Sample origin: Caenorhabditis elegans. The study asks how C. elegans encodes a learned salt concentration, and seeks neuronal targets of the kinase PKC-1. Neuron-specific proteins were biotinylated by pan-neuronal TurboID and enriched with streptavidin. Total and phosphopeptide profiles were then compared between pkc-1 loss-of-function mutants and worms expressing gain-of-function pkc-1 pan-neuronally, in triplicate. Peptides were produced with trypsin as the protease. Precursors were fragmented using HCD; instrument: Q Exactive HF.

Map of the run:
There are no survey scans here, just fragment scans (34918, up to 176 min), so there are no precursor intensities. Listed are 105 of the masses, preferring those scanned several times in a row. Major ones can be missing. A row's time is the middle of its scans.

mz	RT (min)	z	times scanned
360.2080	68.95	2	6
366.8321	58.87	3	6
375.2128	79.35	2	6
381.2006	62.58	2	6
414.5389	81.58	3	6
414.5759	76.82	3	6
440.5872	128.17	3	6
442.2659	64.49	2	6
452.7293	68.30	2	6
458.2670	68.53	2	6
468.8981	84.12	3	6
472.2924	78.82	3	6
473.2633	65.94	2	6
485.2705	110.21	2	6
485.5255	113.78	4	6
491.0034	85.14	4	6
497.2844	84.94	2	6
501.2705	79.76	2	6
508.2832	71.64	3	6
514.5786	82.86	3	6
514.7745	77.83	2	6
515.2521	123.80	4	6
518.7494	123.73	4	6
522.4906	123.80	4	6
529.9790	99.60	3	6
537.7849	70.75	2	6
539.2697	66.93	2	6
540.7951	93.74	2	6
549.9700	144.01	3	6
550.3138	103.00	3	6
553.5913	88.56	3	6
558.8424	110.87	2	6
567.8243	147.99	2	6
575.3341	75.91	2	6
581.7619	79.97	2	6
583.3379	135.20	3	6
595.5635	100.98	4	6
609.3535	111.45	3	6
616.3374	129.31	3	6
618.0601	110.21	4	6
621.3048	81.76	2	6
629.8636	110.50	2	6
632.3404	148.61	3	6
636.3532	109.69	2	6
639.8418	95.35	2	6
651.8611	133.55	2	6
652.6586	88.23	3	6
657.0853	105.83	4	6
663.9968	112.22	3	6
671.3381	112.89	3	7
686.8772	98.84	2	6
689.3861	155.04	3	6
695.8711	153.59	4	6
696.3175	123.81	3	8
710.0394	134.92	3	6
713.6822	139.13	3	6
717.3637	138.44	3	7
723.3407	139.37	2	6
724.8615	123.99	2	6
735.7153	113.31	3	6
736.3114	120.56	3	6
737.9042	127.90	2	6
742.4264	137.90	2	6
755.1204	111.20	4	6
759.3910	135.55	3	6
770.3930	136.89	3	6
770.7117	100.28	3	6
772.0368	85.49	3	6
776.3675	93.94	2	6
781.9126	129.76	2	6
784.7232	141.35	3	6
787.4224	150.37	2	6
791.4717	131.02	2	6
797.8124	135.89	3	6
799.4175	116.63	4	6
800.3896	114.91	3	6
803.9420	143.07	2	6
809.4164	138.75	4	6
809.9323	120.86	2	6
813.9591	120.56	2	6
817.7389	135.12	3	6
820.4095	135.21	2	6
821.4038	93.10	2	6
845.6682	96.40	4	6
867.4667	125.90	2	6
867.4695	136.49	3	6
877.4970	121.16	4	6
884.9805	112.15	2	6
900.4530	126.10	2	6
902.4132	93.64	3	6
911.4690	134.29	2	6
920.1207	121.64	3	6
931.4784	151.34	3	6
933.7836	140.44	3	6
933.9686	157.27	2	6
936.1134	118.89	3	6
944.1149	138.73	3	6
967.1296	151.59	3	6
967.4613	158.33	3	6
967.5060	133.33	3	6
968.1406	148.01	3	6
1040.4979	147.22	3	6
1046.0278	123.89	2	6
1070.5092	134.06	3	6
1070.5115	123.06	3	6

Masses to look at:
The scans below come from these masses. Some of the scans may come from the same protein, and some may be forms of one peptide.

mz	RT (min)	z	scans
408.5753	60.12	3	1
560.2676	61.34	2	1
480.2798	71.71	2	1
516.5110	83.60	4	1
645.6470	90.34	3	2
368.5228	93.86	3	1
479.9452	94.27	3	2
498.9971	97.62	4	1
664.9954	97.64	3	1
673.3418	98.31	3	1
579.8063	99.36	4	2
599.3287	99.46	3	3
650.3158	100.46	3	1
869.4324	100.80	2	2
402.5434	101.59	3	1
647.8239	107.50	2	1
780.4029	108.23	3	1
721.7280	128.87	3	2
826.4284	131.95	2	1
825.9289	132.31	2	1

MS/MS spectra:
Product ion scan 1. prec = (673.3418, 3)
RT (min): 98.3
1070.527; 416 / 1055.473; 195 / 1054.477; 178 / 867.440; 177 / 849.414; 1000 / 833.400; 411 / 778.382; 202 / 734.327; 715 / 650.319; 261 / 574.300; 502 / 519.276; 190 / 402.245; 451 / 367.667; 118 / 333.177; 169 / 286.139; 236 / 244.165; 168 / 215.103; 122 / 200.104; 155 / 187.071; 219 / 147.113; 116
Peak identities: 147.113 [y1], 333.177 [y3], 519.276 [y5], 650.319 [y6], 778.382 [y7], 849.414 [y8], 187.071 [b2], 286.139 [b3], 1070.527 [b10], 867.440 [b8-H2O], 200.104 [internal AQ]
Potential peptides: {"GEVIKGWDQGVAQMSVGEK": "99%"}
Source protein: peptidylprolyl isomerase (FKBP-2, Q27462)

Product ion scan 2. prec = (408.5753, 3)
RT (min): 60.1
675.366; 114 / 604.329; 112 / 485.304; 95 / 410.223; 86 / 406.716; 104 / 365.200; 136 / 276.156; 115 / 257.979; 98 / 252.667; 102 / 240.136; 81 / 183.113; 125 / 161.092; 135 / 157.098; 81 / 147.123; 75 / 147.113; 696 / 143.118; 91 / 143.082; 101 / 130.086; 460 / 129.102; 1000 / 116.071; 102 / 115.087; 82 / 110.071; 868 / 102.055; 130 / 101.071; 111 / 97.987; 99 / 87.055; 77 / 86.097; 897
Peak identities: 147.113 [y1], 276.156 [y2], 604.329 [y5], 675.366 [y6], 406.716 [y7^2], 129.102 [y1-H2O], 130.086 [y1-NH3], 183.113 [b2-NH3], 86.097 [imm. L/I], 87.055 [imm. N], 102.055 [imm. E], 110.071 [imm. H]
Potential peptides: {"KAVLHATNLEK": "99%"}
Source protein: Signal recognition particle subunit SRP68 (srpa-68, Q20822)

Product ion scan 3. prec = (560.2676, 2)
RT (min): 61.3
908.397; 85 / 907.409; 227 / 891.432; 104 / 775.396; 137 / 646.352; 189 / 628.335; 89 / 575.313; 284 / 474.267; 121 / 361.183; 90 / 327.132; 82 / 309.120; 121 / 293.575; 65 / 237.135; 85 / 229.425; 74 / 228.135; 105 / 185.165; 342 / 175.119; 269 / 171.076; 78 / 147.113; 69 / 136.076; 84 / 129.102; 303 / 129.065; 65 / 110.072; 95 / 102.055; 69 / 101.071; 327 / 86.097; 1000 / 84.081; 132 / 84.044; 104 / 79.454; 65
Peak identities: 175.119 [y1], 361.183 [y3], 474.267 [y4], 575.313 [y5], 646.352 [y6], 775.396 [y7], 628.335 [y6-H2O], 327.132 [b3-H2O], 102.055 [a1], 84.044 [imm. E-H2O], 86.097 [imm. L/I], 101.071 [imm. Q]
Potential peptides: {"ESQEATLADR": "99%"}
Source protein: Ubiquitin carboxyl-terminal hydrolase 47 (CELE_T05H10.1, Q22240)

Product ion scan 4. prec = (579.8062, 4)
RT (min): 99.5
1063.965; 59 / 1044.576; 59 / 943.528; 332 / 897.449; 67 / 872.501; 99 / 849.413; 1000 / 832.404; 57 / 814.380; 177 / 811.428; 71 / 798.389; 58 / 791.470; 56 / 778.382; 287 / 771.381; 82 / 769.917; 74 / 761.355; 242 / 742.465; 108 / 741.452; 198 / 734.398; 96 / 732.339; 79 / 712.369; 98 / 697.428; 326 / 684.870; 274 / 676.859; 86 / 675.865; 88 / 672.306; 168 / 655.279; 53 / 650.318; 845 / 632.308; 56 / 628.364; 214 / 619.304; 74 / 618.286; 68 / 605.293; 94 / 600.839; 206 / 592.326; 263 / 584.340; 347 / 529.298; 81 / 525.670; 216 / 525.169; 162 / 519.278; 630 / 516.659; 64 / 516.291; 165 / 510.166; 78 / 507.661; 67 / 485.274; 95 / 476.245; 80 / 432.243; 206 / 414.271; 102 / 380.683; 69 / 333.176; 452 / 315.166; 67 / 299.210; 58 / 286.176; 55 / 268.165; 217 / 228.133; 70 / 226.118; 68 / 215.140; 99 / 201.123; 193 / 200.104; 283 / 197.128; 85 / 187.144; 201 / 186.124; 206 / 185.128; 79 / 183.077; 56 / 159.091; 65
Relative to scan 1, this peptide measures about 298.19 Da heavier. Recurring here: that scan's y3, y5, y6, y7 and y8. Moved by the same mass: that scan's b2 to 485.274 (b5 here), b3 to 584.340 (b6 here).
Peak identities: 333.176 [y3], 432.243 [y4], 519.278 [y5], 650.318 [y6], 778.382 [y7], 849.413 [y8], 299.210 [b3], 485.274 [b5], 584.340 [b6], 697.428 [b7], 592.326 [b11^2], 684.870 [b13^2], 734.398 [b14^2], 769.917 [b15^2], 315.166 [y3-H2O], 632.308 [y6-H2O], 761.355 [y7-NH3], 380.683 [y7-H2O^2], 675.865 [b13-H2O^2], 186.124 [internal GK], 200.104 [internal AQ], 228.133 [internal GVA], 159.091 [imm. W]
Potential peptides: {"IGKGEVIKGWDQGVAQMSVGEK": "99%"}
Source protein: peptidylprolyl isomerase (FKBP-2, Q27462)

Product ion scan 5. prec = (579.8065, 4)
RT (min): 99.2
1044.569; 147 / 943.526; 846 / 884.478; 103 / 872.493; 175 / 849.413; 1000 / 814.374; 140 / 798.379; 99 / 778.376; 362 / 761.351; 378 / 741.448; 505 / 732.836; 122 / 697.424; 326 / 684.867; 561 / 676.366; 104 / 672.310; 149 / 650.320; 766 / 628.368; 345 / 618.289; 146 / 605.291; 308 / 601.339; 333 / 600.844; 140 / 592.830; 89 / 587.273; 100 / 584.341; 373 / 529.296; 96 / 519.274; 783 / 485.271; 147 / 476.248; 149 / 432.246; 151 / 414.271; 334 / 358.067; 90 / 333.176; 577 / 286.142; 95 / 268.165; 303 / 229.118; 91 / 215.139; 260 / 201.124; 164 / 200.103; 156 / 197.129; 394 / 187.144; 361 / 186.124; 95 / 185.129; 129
The same precursor as scan 4 and at about the same time. Shared peaks include that scan's b7, b13^2, y3, y4, y5, y6, y7 and y8.
Peak identities: 333.176 [y3], 432.246 [y4], 519.274 [y5], 650.320 [y6], 778.376 [y7], 849.413 [y8], 485.271 [b5], 584.341 [b6], 697.424 [b7], 684.867 [b13^2], 761.351 [y7-NH3], 186.124 [internal GK], 200.103 [internal AQ], 201.124 [internal EV-CO], 229.118 [internal EV], 286.142 [internal GEV]
Potential peptides: {"IGKGEVIKGWDQGVAQMSVGEK": "90%"}
Source protein: peptidylprolyl isomerase (FKBP-2, Q27462)

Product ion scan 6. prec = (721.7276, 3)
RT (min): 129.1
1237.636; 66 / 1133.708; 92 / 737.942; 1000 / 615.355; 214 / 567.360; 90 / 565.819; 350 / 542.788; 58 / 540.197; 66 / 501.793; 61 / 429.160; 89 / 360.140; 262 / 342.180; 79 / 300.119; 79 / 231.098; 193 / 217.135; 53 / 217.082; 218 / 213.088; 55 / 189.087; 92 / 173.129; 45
Peak identities: 173.129 [y3^2], 1133.708 [y10], 567.360 [y10^2], 737.942 [y13^2], 217.082 [b2], 300.119 [b3-H2O], 429.160 [b4-H2O], 189.087 [a2], 213.088 [internal ET-H2O], 231.098 [internal ET], 342.180 [internal PPF], 360.140 [internal ETE]
Potential peptides: {"SETEELPPFPTVHILQVVK": "60%", "other": "40%"}
Source protein: Signal recognition particle subunit SRP68 (srpa-68, Q20822), if the peptide is right

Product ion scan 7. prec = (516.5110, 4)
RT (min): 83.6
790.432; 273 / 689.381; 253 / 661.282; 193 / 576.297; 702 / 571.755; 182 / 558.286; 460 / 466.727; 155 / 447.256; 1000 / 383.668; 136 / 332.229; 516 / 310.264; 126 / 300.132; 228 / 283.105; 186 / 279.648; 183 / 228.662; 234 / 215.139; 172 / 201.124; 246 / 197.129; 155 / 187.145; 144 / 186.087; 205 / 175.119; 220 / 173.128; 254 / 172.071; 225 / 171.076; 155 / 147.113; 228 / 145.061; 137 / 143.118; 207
Peak identities: 147.113 [y1], 332.229 [y3], 447.256 [y4], 576.297 [y5], 689.381 [y6], 790.432 [y7], 172.071 [b2], 300.132 [b3], 558.286 [y5-H2O], 279.648 [y5-H2O^2], 283.105 [b3-NH3], 571.755 [b10-H2O^2], 173.128 [internal TV-CO], 186.087 [internal GQ], 187.145 [internal LT-CO], 197.129 [internal LT-H2O], 201.124 [internal TV], 215.139 [internal LT]
Potential peptides: {"NGQTVTC[Carbamidomethyl]HYVLTLEN[Deamidated]GKK": "85%", "other": "15%"}
Source protein: peptidylprolyl isomerase (FKBP-2, Q27462)

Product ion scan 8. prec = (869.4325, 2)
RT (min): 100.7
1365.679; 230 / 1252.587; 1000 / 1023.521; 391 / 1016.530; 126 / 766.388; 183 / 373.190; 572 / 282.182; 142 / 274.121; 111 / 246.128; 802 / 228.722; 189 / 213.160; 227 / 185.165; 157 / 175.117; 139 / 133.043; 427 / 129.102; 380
Peak identities: 175.117 [y1], 766.388 [y7], 1023.521 [y10], 1252.587 [y13], 1365.679 [y14], 213.160 [b2], 373.190 [b3], 185.165 [a2], 246.128 [internal C[Carbamidomethyl]I-CO], 274.121 [internal C[Carbamidomethyl]I], 133.043 [imm. C(cam)]
Potential peptides: {"LVC[Carbamidomethyl]IGGDGSLTGANTFR": "90%"}
Source protein: ATP-dependent 6-phosphofructokinase 1 (pfk-1.1, Q9TZL8)

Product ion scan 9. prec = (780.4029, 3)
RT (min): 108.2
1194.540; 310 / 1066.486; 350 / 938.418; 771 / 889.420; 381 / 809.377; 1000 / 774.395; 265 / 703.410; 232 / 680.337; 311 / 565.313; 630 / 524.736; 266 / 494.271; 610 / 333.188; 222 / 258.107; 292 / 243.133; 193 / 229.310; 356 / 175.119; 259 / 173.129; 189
Peak identities: 175.119 [y1], 494.271 [y4], 565.313 [y5], 680.337 [y6], 809.377 [y7], 938.418 [y8], 1066.486 [y9], 1194.540 [y11], 703.410 [b7], 524.736 [y9-H2O^2], 774.395 [precursor-H2O^3], 243.133 [internal IE], 258.107 [internal QE]
Potential peptides: {"VKFTAGVLSIEGAQEEDAGVYR": "90%"}
Source protein: Ig-like domain-containing protein (zig-11, Q9BPN5)

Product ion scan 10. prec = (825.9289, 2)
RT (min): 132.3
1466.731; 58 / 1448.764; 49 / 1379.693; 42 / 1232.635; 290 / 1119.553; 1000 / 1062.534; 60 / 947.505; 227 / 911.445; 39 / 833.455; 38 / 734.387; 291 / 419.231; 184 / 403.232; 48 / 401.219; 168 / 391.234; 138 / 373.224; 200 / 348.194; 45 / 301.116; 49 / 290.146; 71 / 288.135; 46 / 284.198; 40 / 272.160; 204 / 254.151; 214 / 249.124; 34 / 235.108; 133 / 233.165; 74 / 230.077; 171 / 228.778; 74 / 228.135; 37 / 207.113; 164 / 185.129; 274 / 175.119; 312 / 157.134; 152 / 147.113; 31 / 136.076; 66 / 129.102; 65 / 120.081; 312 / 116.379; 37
Peak identities: 175.119 [y1], 290.146 [y2], 403.232 [y3], 734.387 [y6], 833.455 [y7], 947.505 [y8], 1062.534 [y9], 1119.553 [y10], 1232.635 [y11], 1379.693 [y12], 1466.731 [y13], 185.129 [b2], 272.160 [b3], 419.231 [b4], 254.151 [b3-H2O], 401.219 [b4-H2O], 157.134 [a2], 391.234 [a4], 207.113 [internal SF-CO], 230.077 [internal DN], 235.108 [internal SF], 348.194 [internal SFI], 120.081 [imm. F]
Potential peptides: {"LASFIGDNVSMLIDR": "99%"}
Source protein: 60S ribosome subunit biogenesis protein NIP7 homolog (C43E11.9, P91154)

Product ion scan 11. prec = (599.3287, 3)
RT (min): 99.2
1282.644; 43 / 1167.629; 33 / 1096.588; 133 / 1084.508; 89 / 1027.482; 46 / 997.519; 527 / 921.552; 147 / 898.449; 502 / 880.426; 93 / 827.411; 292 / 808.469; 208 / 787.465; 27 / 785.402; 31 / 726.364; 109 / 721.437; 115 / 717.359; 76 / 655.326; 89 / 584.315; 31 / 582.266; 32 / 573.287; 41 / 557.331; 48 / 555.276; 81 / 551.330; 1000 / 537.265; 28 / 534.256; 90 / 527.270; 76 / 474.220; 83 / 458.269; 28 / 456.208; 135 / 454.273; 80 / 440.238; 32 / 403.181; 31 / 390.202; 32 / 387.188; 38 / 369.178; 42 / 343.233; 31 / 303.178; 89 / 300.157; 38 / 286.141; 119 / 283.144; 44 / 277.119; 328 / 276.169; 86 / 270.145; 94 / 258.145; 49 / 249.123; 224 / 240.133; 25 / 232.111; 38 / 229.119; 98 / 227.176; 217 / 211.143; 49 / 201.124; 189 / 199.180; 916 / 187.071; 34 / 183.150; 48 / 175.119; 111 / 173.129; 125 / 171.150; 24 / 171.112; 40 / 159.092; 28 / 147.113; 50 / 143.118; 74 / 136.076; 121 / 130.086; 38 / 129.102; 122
Peak identities: 175.119 [y1], 303.178 [y2], 440.238 [y3], 527.270 [y4], 655.326 [y5], 726.364 [y6], 827.411 [y7], 898.449 [y8], 997.519 [y9], 1096.588 [y10], 1167.629 [y11], 584.315 [y11^2], 1282.644 [y12], 785.402 [y15^2], 227.176 [b2], 199.180 [a2], 143.118 [internal AV-CO], 171.112 [internal AV], 173.129 [internal IS-CO], 187.071 [internal DA], 201.124 [internal IS], 229.119 [internal ID], 286.141 [internal DAV], 300.157 [internal IDA], 387.188 [internal SIDA], 403.181 [internal SSID]
Potential peptides: {"IISSIDAVVATAQSHQR": "99%"}
Source protein: ATP-dependent 6-phosphofructokinase 1 (pfk-1.1, Q9TZL8)

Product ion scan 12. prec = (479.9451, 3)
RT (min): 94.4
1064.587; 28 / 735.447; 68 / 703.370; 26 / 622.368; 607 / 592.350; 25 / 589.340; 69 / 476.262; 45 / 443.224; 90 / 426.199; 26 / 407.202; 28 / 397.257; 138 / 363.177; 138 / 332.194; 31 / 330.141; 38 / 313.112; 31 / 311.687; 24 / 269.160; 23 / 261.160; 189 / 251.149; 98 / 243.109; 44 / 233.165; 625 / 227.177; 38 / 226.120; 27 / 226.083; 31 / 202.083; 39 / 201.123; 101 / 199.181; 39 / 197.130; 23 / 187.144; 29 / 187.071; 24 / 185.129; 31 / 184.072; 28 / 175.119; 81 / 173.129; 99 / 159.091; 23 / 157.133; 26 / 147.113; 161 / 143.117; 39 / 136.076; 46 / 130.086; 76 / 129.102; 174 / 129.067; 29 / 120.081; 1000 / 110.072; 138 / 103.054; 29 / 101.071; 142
Peak identities: 147.113 [y1], 397.257 [y3], 622.368 [y5], 311.687 [y5^2], 735.447 [y6], 1064.587 [y9], 589.340 [y10^2], 261.160 [b2], 129.102 [y1-H2O], 130.086 [y1-NH3], 233.165 [a2], 173.129 [internal LS-CO], 184.072 [internal SN-H2O], 199.181 [internal IL-CO], 201.123 [internal LS], 202.083 [internal SN], 226.120 [internal PQ], 227.177 [internal IL], 243.109 [internal NQ], 251.149 [internal HI], 330.141 [internal SNQ], 363.177 [internal PQH], 443.224 [internal LSNQ], 476.262 [internal LPQH], 101.071 [imm. Q], 110.072 [imm. H], 120.081 [imm. F]
Potential peptides: {"FILSNQLPQHIK": "99%"}
Source protein: Ubiquitin carboxyl-terminal hydrolase 47 (CELE_T05H10.1, Q22240)

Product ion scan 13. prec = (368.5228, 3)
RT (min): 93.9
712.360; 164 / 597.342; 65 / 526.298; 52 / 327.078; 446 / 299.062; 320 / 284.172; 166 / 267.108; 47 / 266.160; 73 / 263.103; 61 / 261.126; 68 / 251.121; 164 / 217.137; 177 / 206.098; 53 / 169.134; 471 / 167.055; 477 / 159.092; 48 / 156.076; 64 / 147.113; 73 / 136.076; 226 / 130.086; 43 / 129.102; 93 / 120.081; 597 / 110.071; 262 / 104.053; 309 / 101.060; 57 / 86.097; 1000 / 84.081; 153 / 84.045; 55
Peak identities: 147.113 [y1], 284.172 [y2], 526.298 [y4], 712.360 [y6], 129.102 [y1-H2O], 130.086 [y1-NH3], 266.160 [y2-H2O], 217.137 [a2], 263.103 [internal FD], 267.108 [internal EH], 84.045 [imm. E-H2O], 84.081 [imm. K-NH3], 86.097 [imm. L/I], 104.053 [imm. M], 110.071 [imm. H], 120.081 [imm. F]
Potential peptides: {"LMFDALEHK": "99%"}
Source protein: Ubiquitin carboxyl-terminal hydrolase 47 (CELE_T05H10.1, Q22240)

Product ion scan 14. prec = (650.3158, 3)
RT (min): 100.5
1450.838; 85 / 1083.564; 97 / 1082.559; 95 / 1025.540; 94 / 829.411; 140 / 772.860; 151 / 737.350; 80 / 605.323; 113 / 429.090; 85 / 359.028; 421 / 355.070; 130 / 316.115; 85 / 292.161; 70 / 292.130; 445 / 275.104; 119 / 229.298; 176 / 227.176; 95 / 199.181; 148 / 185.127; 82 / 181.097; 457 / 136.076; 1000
Peak identities: 605.323 [y5], 1025.540 [y8], 1082.559 [y9], 737.350 [y12^2], 772.860 [y13^2], 829.411 [y14^2], 292.130 [b2], 275.104 [b2-NH3], 316.115 [internal AED], 136.076 [imm. Y], 1083.564 [y9 M+1]
Potential peptides: {"YQIAEDFGEYKTEISR": "90%"}
Source protein: Ubiquitin carboxyl-terminal hydrolase 47 (CELE_T05H10.1, Q22240)

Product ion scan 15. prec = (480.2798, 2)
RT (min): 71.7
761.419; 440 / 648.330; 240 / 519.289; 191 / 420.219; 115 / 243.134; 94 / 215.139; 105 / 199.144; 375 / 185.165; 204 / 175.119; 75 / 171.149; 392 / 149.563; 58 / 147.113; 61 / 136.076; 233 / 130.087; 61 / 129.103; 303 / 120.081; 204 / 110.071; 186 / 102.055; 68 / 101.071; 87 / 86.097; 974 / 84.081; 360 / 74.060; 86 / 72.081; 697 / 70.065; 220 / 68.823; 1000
Peak identities: 175.119 [y1], 420.219 [y4], 519.289 [y5], 648.330 [y6], 761.419 [y7], 199.144 [b2], 171.149 [a2], 215.139 [internal LE-CO], 243.134 [internal LE], 72.081 [imm. V], 86.097 [imm. L/I], 102.055 [imm. E]
Potential peptides: {"VVLEVASSR": "99%"}
Source protein: Ubiquitin carboxyl-terminal hydrolase 47 (CELE_T05H10.1, Q22240)

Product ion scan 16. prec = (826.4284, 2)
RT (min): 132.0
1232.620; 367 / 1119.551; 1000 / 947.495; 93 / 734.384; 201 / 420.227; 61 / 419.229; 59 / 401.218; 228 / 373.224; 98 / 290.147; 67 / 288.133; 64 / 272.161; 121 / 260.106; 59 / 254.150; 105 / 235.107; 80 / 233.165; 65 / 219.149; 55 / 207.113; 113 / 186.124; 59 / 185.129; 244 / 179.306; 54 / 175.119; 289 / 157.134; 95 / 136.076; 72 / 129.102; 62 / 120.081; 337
Peak identities: 175.119 [y1], 290.147 [y2], 734.384 [y6], 947.495 [y8], 1119.551 [y10], 1232.620 [y11], 185.129 [b2], 272.161 [b3], 419.229 [b4], 254.150 [b3-H2O], 401.218 [b4-H2O], 157.134 [a2], 207.113 [internal SF-CO], 235.107 [internal SF], 120.081 [imm. F]
Potential peptides: {"LASFIGDNVSMLIDR via the M+1 peak": "99%"}
Source protein: 60S ribosome subunit biogenesis protein NIP7 homolog (C43E11.9, P91154)

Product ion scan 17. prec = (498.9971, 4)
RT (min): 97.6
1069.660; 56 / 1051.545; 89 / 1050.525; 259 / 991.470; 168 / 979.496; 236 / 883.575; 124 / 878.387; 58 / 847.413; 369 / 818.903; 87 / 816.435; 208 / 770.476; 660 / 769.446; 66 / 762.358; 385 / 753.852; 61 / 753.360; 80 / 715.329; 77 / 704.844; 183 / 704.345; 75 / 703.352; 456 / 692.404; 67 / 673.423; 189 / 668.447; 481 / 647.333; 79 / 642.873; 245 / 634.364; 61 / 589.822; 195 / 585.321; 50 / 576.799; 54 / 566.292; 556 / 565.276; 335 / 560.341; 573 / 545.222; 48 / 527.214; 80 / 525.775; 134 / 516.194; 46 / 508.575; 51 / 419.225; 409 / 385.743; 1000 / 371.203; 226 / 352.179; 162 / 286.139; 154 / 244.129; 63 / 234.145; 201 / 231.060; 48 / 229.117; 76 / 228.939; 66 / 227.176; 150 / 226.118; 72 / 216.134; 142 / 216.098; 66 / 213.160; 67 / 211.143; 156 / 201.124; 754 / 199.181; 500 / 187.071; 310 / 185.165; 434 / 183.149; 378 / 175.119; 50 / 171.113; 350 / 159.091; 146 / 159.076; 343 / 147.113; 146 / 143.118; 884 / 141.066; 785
Peak identities: 147.113 [y1], 234.145 [y2], 419.225 [y4], 566.292 [y5], 703.352 [y6], 352.179 [y6^2], 816.435 [y7], 979.496 [y8], 1050.525 [y9], 525.775 [y9^2], 589.822 [y10^2], 647.333 [y11^2], 704.844 [y12^2], 762.358 [y13^2], 508.575 [y13^3], 818.903 [y14^2], 847.413 [y15^2], 565.276 [y15^3], 187.071 [b2], 216.134 [y2-H2O], 753.360 [y13-H2O^2], 753.852 [y13-NH3^2], 159.076 [a2], 286.139 [internal DIG]
Potential peptides: {"ADIGLDDDKAYLHFGQSK": "99%"}
Source protein: Ig-like domain-containing protein (zig-11, Q9BPN5)

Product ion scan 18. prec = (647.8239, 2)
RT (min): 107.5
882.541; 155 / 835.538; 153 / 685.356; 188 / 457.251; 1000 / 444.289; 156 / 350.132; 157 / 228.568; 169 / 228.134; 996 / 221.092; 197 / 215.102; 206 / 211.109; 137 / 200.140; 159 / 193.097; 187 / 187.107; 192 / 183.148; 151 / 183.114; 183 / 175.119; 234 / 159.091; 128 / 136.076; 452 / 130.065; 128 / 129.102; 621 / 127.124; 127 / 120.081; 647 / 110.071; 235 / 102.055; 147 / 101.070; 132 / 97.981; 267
Peak identities: 175.119 [y1], 457.251 [y4], 685.356 [y6], 221.092 [b2], 350.132 [b3], 193.097 [a2], 102.055 [imm. E], 120.081 [imm. F], 136.076 [imm. Y]
Potential peptides: {"GYELFIDPANR": "98%"}
Source protein: Guanylate kinase (magi-1, C1P633)

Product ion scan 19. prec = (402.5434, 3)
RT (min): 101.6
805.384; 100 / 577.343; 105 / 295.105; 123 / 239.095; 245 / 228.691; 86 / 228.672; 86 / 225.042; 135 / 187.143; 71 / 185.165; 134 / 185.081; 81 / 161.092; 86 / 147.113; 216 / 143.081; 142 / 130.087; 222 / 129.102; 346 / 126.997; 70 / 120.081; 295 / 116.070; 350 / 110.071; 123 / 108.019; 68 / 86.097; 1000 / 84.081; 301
Peak identities: -
Potential peptides: not identified

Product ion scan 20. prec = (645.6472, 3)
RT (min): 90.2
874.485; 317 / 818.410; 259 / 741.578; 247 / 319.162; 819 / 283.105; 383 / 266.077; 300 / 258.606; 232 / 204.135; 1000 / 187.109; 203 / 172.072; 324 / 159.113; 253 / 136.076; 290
Relative to scan 7, the neutral mass is about 128.10 Da lighter. The peaks in common include scan 7's b2. Shifted by that mass: scan 7's y3 to 204.135 (y2 here), y4 to 319.162 (y3 here).
Peak identities: 204.135 [y2], 319.162 [y3], 874.485 [y8], 818.410 [y14^2], 172.072 [b2], 187.109 [y2-NH3], 283.105 [b3-NH3], 136.076 [imm. Y]
Potential peptides: {"NGQTVTC[Carbamidomethyl]HYVLTLEN[Deamidated]GK": "90%"}
Source protein: peptidylprolyl isomerase (FKBP-2, Q27462)

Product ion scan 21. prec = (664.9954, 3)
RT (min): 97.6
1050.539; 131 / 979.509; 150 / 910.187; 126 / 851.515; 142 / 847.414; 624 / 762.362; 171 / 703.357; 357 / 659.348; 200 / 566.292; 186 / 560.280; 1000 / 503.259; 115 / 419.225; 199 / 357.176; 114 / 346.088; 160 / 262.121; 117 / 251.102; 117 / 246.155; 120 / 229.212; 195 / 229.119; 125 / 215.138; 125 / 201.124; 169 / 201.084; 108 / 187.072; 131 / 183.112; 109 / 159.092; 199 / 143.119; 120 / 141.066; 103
Same neutral mass as scan 17, at another charge and at about the same time. Shared peaks include scan 17's b2, y4, y5, y6, y8, y9, y13^2 and y15^2.
Peak identities: 419.225 [y4], 566.292 [y5], 703.357 [y6], 979.509 [y8], 1050.539 [y9], 762.362 [y13^2], 847.414 [y15^2], 187.072 [b2], 357.176 [b4], 346.088 [internal DDD]
Potential peptides: {"ADIGLDDDKAYLHFGQSK": "99%"}
Source protein: Ig-like domain-containing protein (zig-11, Q9BPN5)

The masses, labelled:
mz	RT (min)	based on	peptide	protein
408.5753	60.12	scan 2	KAVLHATNLEK	srpa-68
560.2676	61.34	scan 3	ESQEATLADR	Ubiquitin carboxyl-terminal hydrolase 47 (Q22240)
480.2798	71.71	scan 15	VVLEVASSR	Ubiquitin carboxyl-terminal hydrolase 47 (Q22240)
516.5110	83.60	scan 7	NGQTVTC[Carbamidomethyl]HYVLTLEN[Deamidated]GKK	FKBP-2
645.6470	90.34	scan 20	NGQTVTC[Carbamidomethyl]HYVLTLEN[Deamidated]GK	FKBP-2
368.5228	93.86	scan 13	LMFDALEHK	Ubiquitin carboxyl-terminal hydrolase 47 (Q22240)
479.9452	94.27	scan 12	FILSNQLPQHIK	Ubiquitin carboxyl-terminal hydrolase 47 (Q22240)
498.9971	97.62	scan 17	ADIGLDDDKAYLHFGQSK	zig-11
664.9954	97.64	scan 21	ADIGLDDDKAYLHFGQSK	zig-11
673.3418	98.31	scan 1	GEVIKGWDQGVAQMSVGEK	FKBP-2
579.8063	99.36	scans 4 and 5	IGKGEVIKGWDQGVAQMSVGEK	FKBP-2
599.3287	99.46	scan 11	IISSIDAVVATAQSHQR	pfk-1.1
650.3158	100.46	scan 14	YQIAEDFGEYKTEISR	Ubiquitin carboxyl-terminal hydrolase 47 (Q22240)
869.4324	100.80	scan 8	LVC[Carbamidomethyl]IGGDGSLTGANTFR	pfk-1.1
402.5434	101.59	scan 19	unassigned	-
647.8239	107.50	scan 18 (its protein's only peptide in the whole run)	GYELFIDPANR	magi-1 (rests on one peptide)
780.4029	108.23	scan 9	VKFTAGVLSIEGAQEEDAGVYR	zig-11
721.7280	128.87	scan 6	SETEELPPFPTVHILQVVK (uncertain)	srpa-68, if the peptide is right
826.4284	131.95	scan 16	LASFIGDNVSMLIDR via the M+1 peak	C43E11.9
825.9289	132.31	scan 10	LASFIGDNVSMLIDR	C43E11.9

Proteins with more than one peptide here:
- Scans 1, 4, 5, 7 and 20: 4 peptides of peptidylprolyl isomerase (FKBP-2, Q27462). These scans cover residues 19-36 and 51-72 of its 108 residues.
- Scans 3, 12, 13, 14 and 15: 5 peptides of Ubiquitin carboxyl-terminal hydrolase 47 (CELE_T05H10.1, Q22240). These scans cover residues 186-194, 483-494, 547-562, 706-714 and 757-766 of its 1326 residues.
- Scans 8 and 11: 2 peptides of ATP-dependent 6-phosphofructokinase 1 (pfk-1.1, Q9TZL8). These scans cover residues 143-159 and 215-231 of its 814 residues.
- Scans 9, 17 and 21: 2 peptides of Ig-like domain-containing protein (zig-11, Q9BPN5). These scans cover residues 89-106 and 197-218 of its 304 residues.